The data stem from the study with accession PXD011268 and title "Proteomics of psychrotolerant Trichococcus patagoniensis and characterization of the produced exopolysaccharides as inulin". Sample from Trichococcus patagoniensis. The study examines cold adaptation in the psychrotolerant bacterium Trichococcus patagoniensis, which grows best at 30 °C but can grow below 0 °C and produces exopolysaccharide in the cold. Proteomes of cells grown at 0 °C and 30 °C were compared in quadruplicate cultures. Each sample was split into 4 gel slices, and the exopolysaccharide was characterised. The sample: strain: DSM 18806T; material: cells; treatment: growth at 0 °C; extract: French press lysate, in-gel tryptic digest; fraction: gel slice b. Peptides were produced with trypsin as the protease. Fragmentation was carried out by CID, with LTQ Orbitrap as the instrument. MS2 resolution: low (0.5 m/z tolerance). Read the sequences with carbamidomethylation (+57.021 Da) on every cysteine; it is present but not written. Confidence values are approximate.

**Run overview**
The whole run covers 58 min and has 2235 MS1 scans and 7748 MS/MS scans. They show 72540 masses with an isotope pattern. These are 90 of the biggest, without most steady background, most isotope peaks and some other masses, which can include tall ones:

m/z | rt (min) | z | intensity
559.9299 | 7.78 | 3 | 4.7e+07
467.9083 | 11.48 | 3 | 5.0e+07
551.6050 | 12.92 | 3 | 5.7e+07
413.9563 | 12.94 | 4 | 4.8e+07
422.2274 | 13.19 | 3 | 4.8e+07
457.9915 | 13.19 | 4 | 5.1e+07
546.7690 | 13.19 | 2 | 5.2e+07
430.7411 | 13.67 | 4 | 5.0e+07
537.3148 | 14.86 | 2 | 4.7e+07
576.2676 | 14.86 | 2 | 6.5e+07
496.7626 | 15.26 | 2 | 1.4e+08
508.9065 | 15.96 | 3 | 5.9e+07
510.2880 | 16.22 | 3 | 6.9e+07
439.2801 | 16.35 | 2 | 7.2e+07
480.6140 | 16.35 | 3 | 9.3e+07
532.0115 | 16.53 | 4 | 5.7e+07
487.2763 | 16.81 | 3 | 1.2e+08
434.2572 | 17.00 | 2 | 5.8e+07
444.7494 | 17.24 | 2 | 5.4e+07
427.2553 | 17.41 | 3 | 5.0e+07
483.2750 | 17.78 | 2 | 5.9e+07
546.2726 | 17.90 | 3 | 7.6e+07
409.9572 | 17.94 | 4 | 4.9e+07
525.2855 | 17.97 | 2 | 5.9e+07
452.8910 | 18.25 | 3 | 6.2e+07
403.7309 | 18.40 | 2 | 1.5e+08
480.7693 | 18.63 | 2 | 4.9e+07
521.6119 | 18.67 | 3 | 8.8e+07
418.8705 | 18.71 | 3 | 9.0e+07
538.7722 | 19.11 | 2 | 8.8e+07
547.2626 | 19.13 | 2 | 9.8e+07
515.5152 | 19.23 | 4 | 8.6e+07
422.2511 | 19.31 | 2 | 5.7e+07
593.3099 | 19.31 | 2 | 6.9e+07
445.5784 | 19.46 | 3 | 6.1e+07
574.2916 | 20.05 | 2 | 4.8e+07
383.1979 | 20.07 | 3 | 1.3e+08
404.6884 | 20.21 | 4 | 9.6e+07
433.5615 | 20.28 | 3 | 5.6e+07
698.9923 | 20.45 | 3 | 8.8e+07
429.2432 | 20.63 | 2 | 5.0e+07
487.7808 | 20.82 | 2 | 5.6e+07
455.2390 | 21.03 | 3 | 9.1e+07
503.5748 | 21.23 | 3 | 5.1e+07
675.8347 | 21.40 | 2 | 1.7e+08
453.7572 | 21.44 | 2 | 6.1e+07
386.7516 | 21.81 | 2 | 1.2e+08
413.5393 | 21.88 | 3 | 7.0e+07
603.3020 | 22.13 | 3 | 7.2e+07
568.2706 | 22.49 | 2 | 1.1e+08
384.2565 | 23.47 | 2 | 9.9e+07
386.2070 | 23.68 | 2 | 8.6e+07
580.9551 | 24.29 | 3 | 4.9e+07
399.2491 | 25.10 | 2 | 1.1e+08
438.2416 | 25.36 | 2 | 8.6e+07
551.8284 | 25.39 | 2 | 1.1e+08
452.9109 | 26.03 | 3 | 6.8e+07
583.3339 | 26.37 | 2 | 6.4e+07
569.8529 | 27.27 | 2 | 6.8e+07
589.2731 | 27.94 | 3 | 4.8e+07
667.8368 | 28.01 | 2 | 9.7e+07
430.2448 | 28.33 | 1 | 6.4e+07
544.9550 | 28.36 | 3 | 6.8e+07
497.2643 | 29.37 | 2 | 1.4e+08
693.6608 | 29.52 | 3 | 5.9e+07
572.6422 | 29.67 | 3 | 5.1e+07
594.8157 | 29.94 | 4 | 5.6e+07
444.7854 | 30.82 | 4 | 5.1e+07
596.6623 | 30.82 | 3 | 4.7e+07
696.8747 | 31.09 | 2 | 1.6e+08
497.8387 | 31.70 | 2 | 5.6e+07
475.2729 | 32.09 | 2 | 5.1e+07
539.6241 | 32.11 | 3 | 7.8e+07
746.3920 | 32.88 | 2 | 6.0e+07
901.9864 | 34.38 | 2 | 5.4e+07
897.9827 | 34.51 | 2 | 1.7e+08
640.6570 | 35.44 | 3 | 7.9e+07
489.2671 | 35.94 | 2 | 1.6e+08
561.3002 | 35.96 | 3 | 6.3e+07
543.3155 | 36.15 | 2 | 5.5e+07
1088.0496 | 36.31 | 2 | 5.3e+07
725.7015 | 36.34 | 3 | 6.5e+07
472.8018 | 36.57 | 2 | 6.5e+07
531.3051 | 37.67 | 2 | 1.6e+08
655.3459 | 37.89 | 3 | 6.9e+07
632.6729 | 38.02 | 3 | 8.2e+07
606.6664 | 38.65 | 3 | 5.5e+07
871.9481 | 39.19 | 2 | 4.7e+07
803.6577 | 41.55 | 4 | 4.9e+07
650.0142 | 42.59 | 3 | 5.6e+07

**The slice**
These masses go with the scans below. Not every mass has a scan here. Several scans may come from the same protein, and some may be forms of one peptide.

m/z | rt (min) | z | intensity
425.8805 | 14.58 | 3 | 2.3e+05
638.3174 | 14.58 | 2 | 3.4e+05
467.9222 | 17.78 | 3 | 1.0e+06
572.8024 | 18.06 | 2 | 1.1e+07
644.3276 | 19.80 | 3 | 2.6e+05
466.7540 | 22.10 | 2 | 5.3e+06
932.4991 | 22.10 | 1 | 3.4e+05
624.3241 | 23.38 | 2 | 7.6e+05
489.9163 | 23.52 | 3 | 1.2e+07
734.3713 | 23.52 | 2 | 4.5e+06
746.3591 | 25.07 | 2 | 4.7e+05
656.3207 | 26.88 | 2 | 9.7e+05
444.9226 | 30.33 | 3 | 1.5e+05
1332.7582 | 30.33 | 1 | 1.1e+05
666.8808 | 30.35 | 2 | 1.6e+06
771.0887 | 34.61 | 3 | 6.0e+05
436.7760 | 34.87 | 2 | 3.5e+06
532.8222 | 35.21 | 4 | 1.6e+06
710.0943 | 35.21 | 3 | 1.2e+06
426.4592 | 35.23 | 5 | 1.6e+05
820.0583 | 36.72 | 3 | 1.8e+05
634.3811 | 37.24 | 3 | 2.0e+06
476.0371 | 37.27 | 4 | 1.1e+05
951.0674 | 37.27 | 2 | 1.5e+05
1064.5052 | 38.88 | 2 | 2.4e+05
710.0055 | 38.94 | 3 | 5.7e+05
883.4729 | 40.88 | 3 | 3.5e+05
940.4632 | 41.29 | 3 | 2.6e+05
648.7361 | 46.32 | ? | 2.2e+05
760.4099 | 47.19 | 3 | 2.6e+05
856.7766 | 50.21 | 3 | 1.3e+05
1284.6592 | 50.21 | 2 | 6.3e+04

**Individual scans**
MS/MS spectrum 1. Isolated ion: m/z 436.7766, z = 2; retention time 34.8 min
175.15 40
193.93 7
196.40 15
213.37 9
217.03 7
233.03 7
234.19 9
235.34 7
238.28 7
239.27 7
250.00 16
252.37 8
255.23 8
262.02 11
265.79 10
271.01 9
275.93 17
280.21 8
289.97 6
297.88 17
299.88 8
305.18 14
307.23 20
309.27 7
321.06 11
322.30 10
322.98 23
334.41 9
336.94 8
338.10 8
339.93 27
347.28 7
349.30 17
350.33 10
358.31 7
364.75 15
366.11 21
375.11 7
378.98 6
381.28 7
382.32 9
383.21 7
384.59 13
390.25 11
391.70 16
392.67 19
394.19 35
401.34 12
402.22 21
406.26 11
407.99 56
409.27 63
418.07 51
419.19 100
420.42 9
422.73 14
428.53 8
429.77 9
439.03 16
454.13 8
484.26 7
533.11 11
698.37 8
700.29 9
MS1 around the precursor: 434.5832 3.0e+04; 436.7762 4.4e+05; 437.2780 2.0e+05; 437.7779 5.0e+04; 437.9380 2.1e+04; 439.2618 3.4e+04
Candidate sequences: no confident match

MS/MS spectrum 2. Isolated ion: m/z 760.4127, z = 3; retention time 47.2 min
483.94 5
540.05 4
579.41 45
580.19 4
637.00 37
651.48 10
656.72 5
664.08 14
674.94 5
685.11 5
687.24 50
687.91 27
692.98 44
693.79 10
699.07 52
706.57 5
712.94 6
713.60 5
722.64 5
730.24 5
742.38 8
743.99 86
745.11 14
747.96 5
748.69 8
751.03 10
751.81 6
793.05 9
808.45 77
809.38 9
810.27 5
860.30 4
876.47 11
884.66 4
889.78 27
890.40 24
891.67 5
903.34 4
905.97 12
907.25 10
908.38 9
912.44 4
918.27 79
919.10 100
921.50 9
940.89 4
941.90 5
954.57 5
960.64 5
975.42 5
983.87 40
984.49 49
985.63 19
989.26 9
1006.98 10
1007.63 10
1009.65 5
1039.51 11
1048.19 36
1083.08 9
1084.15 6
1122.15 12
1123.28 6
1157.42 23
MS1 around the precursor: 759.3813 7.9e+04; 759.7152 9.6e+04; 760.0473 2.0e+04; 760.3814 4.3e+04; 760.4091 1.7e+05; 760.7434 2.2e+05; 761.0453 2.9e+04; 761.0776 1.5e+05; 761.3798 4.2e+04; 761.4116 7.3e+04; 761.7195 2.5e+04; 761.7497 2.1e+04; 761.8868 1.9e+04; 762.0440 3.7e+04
Candidate sequences:
#1 IAQMGYEITDPAEIKILFAR - very high
Source protein: 2-isopropylmalate synthase (leuA, A0A2T5IAV5)
Fragment assignments:
860.30  y7
1157.42  y10
579.41  y10++
637.00  y11++
687.24  y12++
743.99  y13++
808.45  y14++
889.78  y15++
918.27  y16++
984.49  y17++
1048.19  y18++
699.07  y18+++
664.08  b6
793.05  b7
1122.15  b10
730.24  y6-NH3
483.94  b5-NH3
989.26  y8 or b9-H2O
1123.28  b10 isotope

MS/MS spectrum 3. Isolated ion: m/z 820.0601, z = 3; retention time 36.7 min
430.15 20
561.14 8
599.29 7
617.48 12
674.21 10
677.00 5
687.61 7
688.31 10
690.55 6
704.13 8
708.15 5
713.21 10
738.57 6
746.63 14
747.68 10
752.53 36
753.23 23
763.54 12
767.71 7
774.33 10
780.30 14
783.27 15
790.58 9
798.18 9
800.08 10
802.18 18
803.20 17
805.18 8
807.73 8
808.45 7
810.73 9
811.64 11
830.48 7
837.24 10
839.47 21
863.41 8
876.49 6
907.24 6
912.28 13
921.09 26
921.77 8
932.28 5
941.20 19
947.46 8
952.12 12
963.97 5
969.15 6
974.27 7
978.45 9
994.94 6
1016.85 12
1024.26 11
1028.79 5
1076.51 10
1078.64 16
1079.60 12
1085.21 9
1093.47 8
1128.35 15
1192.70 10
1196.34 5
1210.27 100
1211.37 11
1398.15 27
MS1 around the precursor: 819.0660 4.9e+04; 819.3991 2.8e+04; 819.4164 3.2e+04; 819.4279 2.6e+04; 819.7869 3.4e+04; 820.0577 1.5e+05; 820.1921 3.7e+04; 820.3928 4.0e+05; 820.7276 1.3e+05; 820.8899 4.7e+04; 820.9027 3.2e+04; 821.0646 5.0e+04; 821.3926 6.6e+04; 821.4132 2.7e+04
Candidate sequences:
#1 DAKM[Oxidation]QDSATGSGSIEAIYNTINR - high
Source protein: 2-isopropylmalate synthase (leuA, A0A2T5IAV5)
Fragment assignments:
617.48  y5
780.30  y6
1093.47  y9
863.41  b8
783.27  b16++
921.77  b18++
978.45  b19++
599.29  y5-H2O
876.49  y7-NH3
688.31  b6-NH3
774.33  b7-H2O or b16-H2O++
1076.51  y9-NH3 or b21-H2O++

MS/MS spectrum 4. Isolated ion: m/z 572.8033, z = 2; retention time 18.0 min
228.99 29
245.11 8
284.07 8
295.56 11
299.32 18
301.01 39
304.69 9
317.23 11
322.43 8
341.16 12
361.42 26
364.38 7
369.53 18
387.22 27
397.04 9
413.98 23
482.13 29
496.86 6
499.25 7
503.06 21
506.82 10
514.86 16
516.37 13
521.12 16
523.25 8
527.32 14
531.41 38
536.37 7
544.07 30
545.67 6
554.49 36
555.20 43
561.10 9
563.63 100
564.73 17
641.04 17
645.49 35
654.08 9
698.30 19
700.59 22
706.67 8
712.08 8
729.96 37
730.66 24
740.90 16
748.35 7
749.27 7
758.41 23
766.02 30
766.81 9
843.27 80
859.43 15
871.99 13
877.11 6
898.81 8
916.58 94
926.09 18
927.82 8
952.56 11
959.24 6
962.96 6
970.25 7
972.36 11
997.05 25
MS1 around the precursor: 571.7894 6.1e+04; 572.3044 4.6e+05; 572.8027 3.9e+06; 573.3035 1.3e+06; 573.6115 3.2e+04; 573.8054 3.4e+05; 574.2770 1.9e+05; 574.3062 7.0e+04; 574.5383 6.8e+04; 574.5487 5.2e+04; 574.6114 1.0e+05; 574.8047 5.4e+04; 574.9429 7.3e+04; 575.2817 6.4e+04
Candidate sequences:
#1 VEGTINGIGER - very high
Source protein: 2-isopropylmalate synthase (leuA, A0A2T5IAV5)
Fragment assignments:
361.42  y3
531.41  y5
645.49  y6
758.41  y7
859.43  y8
916.58  y9
523.25  y10++
387.22  b4
952.56  b10-H2O
563.63  prec-H2O++

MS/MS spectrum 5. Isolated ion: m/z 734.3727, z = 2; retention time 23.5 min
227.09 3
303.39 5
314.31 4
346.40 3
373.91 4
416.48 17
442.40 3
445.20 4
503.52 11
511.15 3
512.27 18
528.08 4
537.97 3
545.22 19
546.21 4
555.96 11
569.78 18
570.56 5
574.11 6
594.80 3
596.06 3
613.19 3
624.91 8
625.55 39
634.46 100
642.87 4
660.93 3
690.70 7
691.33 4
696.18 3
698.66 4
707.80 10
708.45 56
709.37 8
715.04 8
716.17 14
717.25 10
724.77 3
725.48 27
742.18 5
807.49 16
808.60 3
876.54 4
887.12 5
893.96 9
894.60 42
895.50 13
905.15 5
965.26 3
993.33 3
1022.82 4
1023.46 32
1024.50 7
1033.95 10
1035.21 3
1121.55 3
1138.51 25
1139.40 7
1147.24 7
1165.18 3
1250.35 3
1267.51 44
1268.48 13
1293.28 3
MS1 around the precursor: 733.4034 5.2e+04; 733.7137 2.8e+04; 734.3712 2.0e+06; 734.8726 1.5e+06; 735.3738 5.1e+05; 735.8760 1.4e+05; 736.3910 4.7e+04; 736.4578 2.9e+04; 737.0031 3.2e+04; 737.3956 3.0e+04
Candidate sequences:
#1 SIEDESVYELKR - very high
Source protein: 2-isopropylmalate synthase (leuA, A0A2T5IAV5)
Fragment assignments:
303.39  y2
416.48  y3
545.22  y4
708.45  y5
807.49  y6
894.60  y7
1023.46  y8
512.27  y8++
1138.51  y9
569.78  y9++
1267.51  y10
634.46  y10++
445.20  b4
574.11  b5
876.54  y7-H2O
503.52  y8-H2O++
1121.55  y9-NH3
625.55  y10-H2O++
555.96  b5-H2O
742.18  b7-H2O
725.48  prec-H2O++
709.37  y5 isotope
808.60  y6 isotope
895.50  y7 isotope
1139.40  y9 isotope
1268.48  y10 isotope

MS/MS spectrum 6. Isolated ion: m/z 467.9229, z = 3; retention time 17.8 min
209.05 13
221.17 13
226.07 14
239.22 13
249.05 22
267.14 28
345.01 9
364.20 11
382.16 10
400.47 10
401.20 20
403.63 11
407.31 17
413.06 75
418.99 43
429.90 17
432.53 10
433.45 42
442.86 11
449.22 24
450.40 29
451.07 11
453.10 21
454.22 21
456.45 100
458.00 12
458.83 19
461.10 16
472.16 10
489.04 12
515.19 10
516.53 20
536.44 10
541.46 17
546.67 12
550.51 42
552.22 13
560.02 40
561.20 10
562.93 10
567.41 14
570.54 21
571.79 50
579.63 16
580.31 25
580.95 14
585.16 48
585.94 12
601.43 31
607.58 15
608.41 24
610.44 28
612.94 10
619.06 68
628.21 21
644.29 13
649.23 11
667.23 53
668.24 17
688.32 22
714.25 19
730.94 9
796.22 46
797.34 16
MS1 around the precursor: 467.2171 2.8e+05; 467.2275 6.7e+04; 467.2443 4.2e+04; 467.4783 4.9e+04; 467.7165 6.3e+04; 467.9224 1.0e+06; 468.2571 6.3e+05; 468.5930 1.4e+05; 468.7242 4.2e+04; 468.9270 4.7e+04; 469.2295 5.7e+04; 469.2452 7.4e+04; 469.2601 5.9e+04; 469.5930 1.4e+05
Candidate sequences:
#1 NKQTIEKVSAHF - very high
Source protein: 2-isopropylmalate synthase (leuA, A0A2T5IAV5)
Fragment assignments:
461.10  y4
560.02  y5
688.32  y6
580.31  y10++
644.29  y11++
472.16  b4
585.16  b5
714.25  b6
550.51  b10++
619.06  b11++
561.20  y5 isotope

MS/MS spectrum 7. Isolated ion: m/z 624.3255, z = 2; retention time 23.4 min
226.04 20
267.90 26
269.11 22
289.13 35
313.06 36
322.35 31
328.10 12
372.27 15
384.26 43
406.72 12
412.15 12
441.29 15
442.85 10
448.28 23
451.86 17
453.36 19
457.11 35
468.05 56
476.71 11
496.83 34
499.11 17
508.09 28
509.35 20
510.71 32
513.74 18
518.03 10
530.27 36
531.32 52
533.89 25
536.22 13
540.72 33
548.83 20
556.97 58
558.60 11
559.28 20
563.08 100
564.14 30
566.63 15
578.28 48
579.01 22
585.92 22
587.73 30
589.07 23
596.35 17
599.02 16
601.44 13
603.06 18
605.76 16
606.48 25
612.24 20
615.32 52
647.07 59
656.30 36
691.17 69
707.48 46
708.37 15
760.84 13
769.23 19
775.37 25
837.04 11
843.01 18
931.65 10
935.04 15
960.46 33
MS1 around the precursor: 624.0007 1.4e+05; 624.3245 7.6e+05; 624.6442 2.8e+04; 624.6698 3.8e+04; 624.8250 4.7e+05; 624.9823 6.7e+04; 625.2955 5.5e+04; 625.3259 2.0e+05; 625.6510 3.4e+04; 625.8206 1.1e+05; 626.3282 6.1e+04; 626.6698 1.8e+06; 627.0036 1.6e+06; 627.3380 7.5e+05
Candidate sequences: not identified

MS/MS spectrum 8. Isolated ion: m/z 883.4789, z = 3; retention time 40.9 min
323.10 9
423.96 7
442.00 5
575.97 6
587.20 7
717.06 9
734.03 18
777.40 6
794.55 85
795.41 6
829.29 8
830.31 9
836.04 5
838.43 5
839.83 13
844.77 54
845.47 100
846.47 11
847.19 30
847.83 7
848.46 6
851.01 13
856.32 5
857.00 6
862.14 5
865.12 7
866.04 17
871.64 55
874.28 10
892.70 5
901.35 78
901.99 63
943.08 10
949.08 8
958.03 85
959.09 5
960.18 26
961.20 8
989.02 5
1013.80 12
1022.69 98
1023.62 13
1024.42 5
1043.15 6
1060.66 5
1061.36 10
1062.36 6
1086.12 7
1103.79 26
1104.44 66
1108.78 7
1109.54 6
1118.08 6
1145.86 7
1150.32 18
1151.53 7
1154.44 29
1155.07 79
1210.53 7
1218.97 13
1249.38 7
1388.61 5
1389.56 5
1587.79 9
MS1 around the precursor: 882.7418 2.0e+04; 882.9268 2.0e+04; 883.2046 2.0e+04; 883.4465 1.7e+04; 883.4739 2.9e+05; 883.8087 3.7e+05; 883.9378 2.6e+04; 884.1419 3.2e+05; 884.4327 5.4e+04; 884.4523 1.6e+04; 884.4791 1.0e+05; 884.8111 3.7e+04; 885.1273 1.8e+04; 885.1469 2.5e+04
Candidate sequences:
#1 NPETYEIITPQLVGVEHNSLPLGK - very high
Source protein: 2-isopropylmalate synthase (leuA, A0A2T5IAV5)
Fragment assignments:
865.12  y8
1150.32  y11
1249.38  y12
1587.79  y15
794.55  y15++
844.77  y16++
901.35  y17++
958.03  y18++
1022.69  y19++
1104.44  y20++
1155.07  y21++
1218.97  y22++
442.00  b4
734.03  b6
847.19  b7
960.18  b8
1118.08  b20++
949.08  y18-H2O++
717.06  b6-NH3
829.29  b7-H2O
943.08  b8-NH3
1043.15  b9-H2O
1013.80  y19-NH3++ or y19-H2O++
1061.36  b9 or b19++
961.20  b8 isotope

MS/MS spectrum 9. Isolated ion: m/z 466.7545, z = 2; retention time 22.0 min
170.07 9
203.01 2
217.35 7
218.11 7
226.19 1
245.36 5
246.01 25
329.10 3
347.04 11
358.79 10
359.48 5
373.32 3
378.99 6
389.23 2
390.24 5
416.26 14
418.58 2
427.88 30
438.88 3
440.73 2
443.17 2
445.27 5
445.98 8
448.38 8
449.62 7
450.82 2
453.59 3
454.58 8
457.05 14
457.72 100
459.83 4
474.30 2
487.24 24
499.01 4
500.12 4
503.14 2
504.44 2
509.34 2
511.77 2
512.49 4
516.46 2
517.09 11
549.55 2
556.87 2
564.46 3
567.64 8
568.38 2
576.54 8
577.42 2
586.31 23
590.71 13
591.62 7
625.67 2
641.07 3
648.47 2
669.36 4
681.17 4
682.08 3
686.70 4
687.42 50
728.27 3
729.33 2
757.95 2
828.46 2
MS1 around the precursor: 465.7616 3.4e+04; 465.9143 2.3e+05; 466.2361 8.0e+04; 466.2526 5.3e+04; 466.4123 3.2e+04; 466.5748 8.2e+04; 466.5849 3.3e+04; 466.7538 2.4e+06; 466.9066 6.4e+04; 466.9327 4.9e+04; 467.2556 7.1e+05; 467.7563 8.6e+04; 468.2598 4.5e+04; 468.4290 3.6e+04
Candidate sequences:
#1 NMTVAGLAR - very high
Source protein: 2-isopropylmalate synthase (leuA, A0A2T5IAV5)
Fragment assignments:
416.26  y4
487.24  y5
586.31  y6
687.42  y7
347.04  b3
445.98  b4
517.09  b5
329.10  b3-H2O
218.11  a2
246.01  b2 or y2
457.72  prec-H2O++

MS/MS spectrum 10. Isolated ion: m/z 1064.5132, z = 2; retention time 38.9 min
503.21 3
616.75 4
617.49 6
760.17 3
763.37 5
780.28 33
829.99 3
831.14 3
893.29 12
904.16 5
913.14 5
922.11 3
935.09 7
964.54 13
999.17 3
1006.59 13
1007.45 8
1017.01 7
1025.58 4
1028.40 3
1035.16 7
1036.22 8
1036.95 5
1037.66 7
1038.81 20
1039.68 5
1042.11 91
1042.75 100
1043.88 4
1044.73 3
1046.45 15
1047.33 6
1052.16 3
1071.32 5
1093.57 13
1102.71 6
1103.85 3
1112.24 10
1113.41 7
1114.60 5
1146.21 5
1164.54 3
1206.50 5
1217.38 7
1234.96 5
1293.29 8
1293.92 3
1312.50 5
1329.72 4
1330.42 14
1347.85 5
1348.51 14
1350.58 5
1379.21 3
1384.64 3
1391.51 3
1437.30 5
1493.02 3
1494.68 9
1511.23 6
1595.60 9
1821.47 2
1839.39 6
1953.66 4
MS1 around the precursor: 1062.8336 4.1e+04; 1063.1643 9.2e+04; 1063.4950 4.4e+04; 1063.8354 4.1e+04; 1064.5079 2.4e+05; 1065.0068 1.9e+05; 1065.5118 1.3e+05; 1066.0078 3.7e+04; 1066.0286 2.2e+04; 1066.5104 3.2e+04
Candidate sequences:
#1 MQDSATGSGSIEAIYNTINR - very high
Source protein: 2-isopropylmalate synthase (leuA, A0A2T5IAV5)
Fragment assignments:
503.21  y4
780.28  y6
893.29  y7
964.54  y8
1093.57  y9
1206.50  y10
1350.58  y12
1494.68  y14
1595.60  y15
922.11  b10
1035.16  b11
1164.54  b12
1348.51  b14
1953.66  b19
763.37  y6-NH3
760.17  b8-H2O
904.16  b10-H2O
1217.38  b13-H2O
1330.42  b14-H2O

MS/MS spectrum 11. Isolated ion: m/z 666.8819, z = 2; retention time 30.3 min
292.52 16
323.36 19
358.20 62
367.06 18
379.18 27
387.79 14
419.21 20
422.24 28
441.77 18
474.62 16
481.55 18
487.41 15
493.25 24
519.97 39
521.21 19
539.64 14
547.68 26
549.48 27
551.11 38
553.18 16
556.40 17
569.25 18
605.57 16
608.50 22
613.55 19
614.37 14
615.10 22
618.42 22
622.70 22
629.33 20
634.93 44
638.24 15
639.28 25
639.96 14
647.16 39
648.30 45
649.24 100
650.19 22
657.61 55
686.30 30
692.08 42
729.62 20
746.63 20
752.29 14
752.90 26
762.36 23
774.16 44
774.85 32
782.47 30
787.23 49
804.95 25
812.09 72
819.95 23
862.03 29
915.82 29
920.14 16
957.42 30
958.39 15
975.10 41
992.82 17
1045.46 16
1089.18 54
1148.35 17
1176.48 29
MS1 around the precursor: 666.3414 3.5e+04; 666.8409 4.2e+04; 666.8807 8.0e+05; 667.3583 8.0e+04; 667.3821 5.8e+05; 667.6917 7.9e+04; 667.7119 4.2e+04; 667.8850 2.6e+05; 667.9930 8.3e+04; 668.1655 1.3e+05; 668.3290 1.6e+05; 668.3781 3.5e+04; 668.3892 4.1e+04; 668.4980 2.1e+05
Candidate sequences:
#1 LAVYTVASGLNPK - very high
Source protein: Malate dehydrogenase (Oxaloacetate-decarboxylating) (C8U37_1296, A0A2T5I980)
Fragment assignments:
358.20  y3
615.10  y6
686.30  y7
1148.35  y11
647.16  b6
862.03  b9
975.10  b10
1089.18  b11
787.23  b8-H2O
957.42  b10-H2O
657.61  prec-H2O++
958.39  b10-H2O isotope

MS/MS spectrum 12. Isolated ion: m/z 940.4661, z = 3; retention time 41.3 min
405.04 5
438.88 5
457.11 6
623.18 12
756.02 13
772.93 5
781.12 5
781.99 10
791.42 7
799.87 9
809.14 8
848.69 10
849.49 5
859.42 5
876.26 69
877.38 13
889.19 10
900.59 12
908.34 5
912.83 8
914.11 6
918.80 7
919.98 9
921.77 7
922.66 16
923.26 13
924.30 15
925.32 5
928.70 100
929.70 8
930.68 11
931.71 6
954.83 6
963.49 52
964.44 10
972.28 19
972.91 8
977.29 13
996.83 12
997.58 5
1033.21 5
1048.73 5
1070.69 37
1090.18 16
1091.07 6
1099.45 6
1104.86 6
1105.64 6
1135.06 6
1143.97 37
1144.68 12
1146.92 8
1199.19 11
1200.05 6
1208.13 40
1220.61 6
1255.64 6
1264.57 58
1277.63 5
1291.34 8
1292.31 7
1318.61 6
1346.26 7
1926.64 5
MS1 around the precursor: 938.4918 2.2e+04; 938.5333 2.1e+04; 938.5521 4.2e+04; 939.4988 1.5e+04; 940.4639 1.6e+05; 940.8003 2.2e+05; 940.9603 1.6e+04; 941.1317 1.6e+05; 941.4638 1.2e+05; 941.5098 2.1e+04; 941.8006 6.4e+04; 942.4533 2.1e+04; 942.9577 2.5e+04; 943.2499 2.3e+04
Candidate sequences:
#1 QYIQFFDTTLRDGEQTPGVNFNTK - very high
Source protein: 2-isopropylmalate synthase (leuA, A0A2T5IAV5)
Fragment assignments:
623.18  y5
876.26  y8
438.88  y8++
977.29  y9
1105.64  y10
1291.34  y12
781.99  y14++
889.19  y16++
996.83  y18++
1070.69  y19++
1143.97  y20++
1208.13  y21++
1264.57  y22++
1346.26  y23++
405.04  b3
921.77  b15++
972.28  b16++
859.42  y8-NH3
772.93  y14-H2O++
1135.06  y20-H2O++
1199.19  y21-H2O++
1255.64  y22-H2O++
809.14  b6-H2O
924.30  b7-H2O
756.02  b12-H2O++
848.69  b14-H2O++
912.83  b15-H2O++
963.49  b16-H2O++
1090.18  b19-H2O++
1146.92  b20-H2O++
1220.61  b21-H2O++
1277.63  b22-H2O++
930.68  y17-H2O++ or y17-NH3++
877.38  y8 isotope
1292.31  y12 isotope

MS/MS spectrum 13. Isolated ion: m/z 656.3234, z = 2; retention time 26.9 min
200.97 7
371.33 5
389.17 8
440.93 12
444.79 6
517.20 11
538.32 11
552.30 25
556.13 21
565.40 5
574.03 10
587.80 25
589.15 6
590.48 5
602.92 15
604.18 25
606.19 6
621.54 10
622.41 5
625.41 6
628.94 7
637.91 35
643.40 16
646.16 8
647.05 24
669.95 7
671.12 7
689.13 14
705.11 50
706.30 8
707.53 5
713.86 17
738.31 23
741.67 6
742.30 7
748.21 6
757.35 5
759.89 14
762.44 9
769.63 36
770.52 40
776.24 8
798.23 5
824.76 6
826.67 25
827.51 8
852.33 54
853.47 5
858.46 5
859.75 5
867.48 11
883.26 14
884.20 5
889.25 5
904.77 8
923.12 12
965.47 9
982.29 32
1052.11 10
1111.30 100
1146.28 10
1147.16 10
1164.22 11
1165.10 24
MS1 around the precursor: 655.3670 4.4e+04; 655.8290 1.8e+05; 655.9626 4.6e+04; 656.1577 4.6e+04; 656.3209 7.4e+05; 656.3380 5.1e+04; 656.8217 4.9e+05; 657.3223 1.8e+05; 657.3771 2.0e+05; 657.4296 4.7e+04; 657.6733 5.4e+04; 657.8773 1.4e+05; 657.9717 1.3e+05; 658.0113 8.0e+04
Relative to scan 5, the neutral mass is about 156.10 Da lighter. Recurring here: that scan's b5. Shifted by that mass: scan 5's y4 to 389.17 (y3 here), y5 to 552.30 (y4 here), y7 to 738.31 (y6 here), y8 to 867.48 (y7 here), y9 to 982.29 (y8 here).
Candidate sequences:
#1 SIEDESVYELK - very high
Source protein: 2-isopropylmalate synthase (leuA, A0A2T5IAV5)
Fragment assignments:
389.17  y3
552.30  y4
738.31  y6
867.48  y7
982.29  y8
1111.30  y9
200.97  b2
574.03  b5
923.12  b8
1052.11  b9
1165.10  b10
742.30  b7-H2O
556.13  b5-H2O or y9++
647.05  prec-H2O++

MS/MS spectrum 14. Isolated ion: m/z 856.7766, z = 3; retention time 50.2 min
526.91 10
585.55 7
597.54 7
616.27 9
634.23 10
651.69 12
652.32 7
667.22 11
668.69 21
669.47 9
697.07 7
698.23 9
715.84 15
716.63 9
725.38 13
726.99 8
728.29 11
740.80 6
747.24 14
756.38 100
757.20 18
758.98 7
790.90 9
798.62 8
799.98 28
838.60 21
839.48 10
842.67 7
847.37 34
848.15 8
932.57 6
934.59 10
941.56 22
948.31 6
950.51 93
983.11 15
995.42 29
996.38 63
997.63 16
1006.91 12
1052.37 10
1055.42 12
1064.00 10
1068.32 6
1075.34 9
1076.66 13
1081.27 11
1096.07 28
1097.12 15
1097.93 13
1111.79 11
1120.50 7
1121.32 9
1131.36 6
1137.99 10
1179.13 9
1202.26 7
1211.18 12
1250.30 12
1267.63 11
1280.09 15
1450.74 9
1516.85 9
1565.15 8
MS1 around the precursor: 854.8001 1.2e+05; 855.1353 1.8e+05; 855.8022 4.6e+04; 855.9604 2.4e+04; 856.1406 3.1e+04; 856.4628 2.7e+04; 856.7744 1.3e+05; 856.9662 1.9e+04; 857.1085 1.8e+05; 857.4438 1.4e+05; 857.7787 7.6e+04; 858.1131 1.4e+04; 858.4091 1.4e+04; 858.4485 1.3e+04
Candidate sequences:
#1 GATVINIPDTVGYTNPTEFGNLFK - high
Source protein: 2-isopropylmalate synthase (leuA, A0A2T5IAV5)
Fragment assignments:
725.38  y6
1052.37  y9
526.91  y9++
1267.63  y11
715.84  y12++
950.51  y17++
1006.91  y18++
1064.00  y19++
651.69  b13++
1516.85  b15
758.98  b15++
996.38  b19++
1137.99  b22++
941.56  y17-H2O++
652.32  b7-NH3
798.62  b16-H2O++

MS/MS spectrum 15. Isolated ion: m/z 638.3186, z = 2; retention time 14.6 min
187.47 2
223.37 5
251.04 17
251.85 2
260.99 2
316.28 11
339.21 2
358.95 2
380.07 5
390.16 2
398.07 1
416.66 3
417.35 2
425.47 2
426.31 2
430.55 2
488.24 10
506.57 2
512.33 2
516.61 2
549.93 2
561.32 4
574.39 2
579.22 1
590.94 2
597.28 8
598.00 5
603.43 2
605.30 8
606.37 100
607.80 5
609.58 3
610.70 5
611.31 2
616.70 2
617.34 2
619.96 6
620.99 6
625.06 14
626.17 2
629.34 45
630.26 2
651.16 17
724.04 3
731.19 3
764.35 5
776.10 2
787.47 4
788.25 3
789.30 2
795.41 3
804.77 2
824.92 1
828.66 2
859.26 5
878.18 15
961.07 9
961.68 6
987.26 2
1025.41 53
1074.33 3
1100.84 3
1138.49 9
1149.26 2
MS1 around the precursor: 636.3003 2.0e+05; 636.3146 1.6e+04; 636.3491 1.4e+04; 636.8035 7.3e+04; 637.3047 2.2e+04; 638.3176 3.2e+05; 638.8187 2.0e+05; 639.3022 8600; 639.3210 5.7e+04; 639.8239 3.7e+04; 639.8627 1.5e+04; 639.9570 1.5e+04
Candidate sequences:
#1 HLM[Oxidation]NIYAQNR - very high
Source protein: Malate dehydrogenase (Oxaloacetate-decarboxylating) (C8U37_1296, A0A2T5I980)
Fragment assignments:
488.24  y4
651.16  y5
764.35  y6
878.18  y7
1025.41  y8
1138.49  y9
251.04  b2
625.06  b5
859.26  b7
987.26  b8
380.07  b3-H2O
597.28  a5
629.34  prec-H2O++
626.17  b5 isotope

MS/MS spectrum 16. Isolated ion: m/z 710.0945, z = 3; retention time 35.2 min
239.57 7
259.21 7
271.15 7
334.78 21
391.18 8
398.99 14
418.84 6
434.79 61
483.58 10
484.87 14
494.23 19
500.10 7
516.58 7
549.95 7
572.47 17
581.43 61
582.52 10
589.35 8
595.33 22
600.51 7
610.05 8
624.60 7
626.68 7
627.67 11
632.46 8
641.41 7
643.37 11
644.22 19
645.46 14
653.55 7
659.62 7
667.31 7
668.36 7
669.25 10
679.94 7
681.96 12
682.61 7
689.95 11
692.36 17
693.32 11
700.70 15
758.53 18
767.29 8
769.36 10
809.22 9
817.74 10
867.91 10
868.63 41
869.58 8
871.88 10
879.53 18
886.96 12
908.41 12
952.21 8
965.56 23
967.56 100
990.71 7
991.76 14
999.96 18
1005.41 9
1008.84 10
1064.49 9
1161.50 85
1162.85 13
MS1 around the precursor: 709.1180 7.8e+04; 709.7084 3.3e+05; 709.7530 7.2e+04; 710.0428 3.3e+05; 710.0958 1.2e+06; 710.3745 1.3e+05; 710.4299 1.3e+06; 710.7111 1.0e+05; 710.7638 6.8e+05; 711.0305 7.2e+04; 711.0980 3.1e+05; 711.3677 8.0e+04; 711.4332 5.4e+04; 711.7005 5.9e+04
Candidate sequences:
#1 ARISAVAQAVPVGSILTPHLK - very high
Source protein: Bifunctional NAD(P)H-hydrate repair enzyme (nnrE, A0A2T5IPM2)
Fragment assignments:
494.23  y4
595.33  y5
908.41  y8
965.56  y9
1161.50  y11
581.43  y11++
669.25  b7
868.63  b9
434.79  b9++
967.56  b10
767.29  b16++
991.76  b20++
572.47  y11-H2O++
758.53  b16-H2O++
641.41  a7
1064.49  y10 or b11
869.58  b9 isotope

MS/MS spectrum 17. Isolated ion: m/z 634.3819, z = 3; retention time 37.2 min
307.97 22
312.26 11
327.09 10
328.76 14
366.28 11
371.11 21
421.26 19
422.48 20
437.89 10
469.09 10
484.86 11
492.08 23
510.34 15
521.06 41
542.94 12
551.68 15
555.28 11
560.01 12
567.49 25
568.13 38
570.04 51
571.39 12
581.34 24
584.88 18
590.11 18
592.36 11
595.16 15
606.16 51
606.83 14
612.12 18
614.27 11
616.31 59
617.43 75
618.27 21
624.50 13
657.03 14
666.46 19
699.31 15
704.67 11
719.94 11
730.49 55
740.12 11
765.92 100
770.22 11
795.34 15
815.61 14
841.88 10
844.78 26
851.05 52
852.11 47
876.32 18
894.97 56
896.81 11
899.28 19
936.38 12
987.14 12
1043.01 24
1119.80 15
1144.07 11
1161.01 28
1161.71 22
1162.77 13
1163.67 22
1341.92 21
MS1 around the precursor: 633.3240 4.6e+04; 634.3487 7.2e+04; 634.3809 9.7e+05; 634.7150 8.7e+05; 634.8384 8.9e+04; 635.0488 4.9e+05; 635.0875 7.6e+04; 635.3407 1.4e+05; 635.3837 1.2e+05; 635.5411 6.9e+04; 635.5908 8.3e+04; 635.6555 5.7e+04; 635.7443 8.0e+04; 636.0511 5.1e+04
Relative to scan 16, this peptide measures about 227.14 Da lighter. The peaks in common include that scan's y5, y11 and y11++.
Candidate sequences:
#1 ISAVAQAVPVGSILTPHLK - very high
Source protein: Bifunctional NAD(P)H-hydrate repair enzyme (nnrE, A0A2T5IPM2)
Fragment assignments:
595.16  y5
1161.71  y11
581.34  y11++
666.46  y13++
730.49  y14++
765.92  y15++
815.61  y16++
851.05  y17++
894.97  y18++
371.11  b4
570.04  b6
936.38  b10
469.09  b10++
704.67  b15++
1162.77  y11 isotope

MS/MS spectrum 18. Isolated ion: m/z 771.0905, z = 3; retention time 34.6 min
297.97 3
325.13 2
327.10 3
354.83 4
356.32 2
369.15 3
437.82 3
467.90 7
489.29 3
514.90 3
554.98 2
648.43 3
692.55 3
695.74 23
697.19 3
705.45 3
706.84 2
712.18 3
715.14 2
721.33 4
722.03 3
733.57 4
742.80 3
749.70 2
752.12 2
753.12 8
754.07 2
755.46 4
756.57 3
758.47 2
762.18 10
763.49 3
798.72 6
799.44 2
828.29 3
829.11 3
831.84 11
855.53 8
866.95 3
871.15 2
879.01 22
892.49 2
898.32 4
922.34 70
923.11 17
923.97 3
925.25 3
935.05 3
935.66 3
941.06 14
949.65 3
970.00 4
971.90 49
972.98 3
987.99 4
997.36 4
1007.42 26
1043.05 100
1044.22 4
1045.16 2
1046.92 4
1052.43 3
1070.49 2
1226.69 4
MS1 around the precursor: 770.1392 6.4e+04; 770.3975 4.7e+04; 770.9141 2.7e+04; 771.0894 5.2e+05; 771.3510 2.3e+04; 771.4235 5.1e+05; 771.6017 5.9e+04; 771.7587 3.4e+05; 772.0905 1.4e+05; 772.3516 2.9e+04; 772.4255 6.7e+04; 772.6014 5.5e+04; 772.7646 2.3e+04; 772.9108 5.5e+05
Candidate sequences:
#1 IIAAVSCADAIVVGPGIGKSDAAR - very high
Source protein: Bifunctional NAD(P)H-hydrate repair enzyme (nnrE, A0A2T5IPM2)
Fragment assignments:
1226.69  y13
763.49  y16++
879.01  y18++
922.34  y19++
971.90  y20++
1007.42  y21++
1043.05  y22++
695.74  y22+++
369.15  b4

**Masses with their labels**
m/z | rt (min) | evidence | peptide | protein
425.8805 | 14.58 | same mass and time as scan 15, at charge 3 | HLM[Oxidation]NIYAQNR | Malate dehydrogenase (Oxaloacetate-decarboxylating) (A0A2T5I980)
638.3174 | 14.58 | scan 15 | HLM[Oxidation]NIYAQNR | Malate dehydrogenase (Oxaloacetate-decarboxylating) (A0A2T5I980)
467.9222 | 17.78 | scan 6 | NKQTIEKVSAHF | leuA
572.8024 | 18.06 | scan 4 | VEGTINGIGER | leuA
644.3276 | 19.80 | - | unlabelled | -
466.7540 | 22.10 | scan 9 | NMTVAGLAR | leuA
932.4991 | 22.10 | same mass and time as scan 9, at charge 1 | NMTVAGLAR | leuA
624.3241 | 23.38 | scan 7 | unlabelled | -
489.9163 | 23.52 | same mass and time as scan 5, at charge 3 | SIEDESVYELKR | leuA
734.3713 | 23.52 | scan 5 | SIEDESVYELKR | leuA
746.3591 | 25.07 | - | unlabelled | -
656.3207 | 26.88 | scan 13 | SIEDESVYELK | leuA
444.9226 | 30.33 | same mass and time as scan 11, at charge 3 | LAVYTVASGLNPK | Malate dehydrogenase (Oxaloacetate-decarboxylating) (A0A2T5I980)
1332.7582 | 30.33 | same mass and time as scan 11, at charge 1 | LAVYTVASGLNPK | Malate dehydrogenase (Oxaloacetate-decarboxylating) (A0A2T5I980)
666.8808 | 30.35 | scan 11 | LAVYTVASGLNPK | Malate dehydrogenase (Oxaloacetate-decarboxylating) (A0A2T5I980)
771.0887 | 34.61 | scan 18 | IIAAVSCADAIVVGPGIGKSDAAR | nnrE
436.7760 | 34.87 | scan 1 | unlabelled | -
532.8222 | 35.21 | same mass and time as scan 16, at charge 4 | ARISAVAQAVPVGSILTPHLK | nnrE
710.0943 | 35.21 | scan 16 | ARISAVAQAVPVGSILTPHLK | nnrE
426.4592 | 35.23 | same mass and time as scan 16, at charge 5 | ARISAVAQAVPVGSILTPHLK | nnrE
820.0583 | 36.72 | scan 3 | DAKM[Oxidation]QDSATGSGSIEAIYNTINR | leuA
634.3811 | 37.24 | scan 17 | ISAVAQAVPVGSILTPHLK | nnrE
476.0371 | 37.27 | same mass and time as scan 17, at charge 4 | ISAVAQAVPVGSILTPHLK | nnrE
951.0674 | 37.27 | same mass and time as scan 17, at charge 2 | ISAVAQAVPVGSILTPHLK | nnrE
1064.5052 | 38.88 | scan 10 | MQDSATGSGSIEAIYNTINR | leuA
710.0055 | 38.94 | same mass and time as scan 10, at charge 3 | MQDSATGSGSIEAIYNTINR | leuA
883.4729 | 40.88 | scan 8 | NPETYEIITPQLVGVEHNSLPLGK | leuA
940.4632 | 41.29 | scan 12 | QYIQFFDTTLRDGEQTPGVNFNTK | leuA
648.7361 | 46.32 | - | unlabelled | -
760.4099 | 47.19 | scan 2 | IAQMGYEITDPAEIKILFAR | leuA
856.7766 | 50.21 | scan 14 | GATVINIPDTVGYTNPTEFGNLFK | leuA
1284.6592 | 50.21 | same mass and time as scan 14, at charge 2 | GATVINIPDTVGYTNPTEFGNLFK | leuA

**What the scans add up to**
- Scans 2, 3, 4, 5, 6, 8, 9, 10, 12, 13 and 14: 11 peptides of 2-isopropylmalate synthase (leuA, A0A2T5IAV5). These scans cover residues 5-28, 69-77, 164-187, 227-237, 309-332, 343-362, 386-397, 421-443 and 507-518 of its 518 residues.
- Scans 11 and 15: 2 peptides of Malate dehydrogenase (Oxaloacetate-decarboxylating) (C8U37_1296, A0A2T5I980). These scans cover residues 65-74 and 169-181 of its 543 residues.
- Scans 16, 17 and 18: 3 peptides of Bifunctional NAD(P)H-hydrate repair enzyme (nnrE, A0A2T5IPM2). These scans cover residues 311-334 and 374-394 of its 515 residues.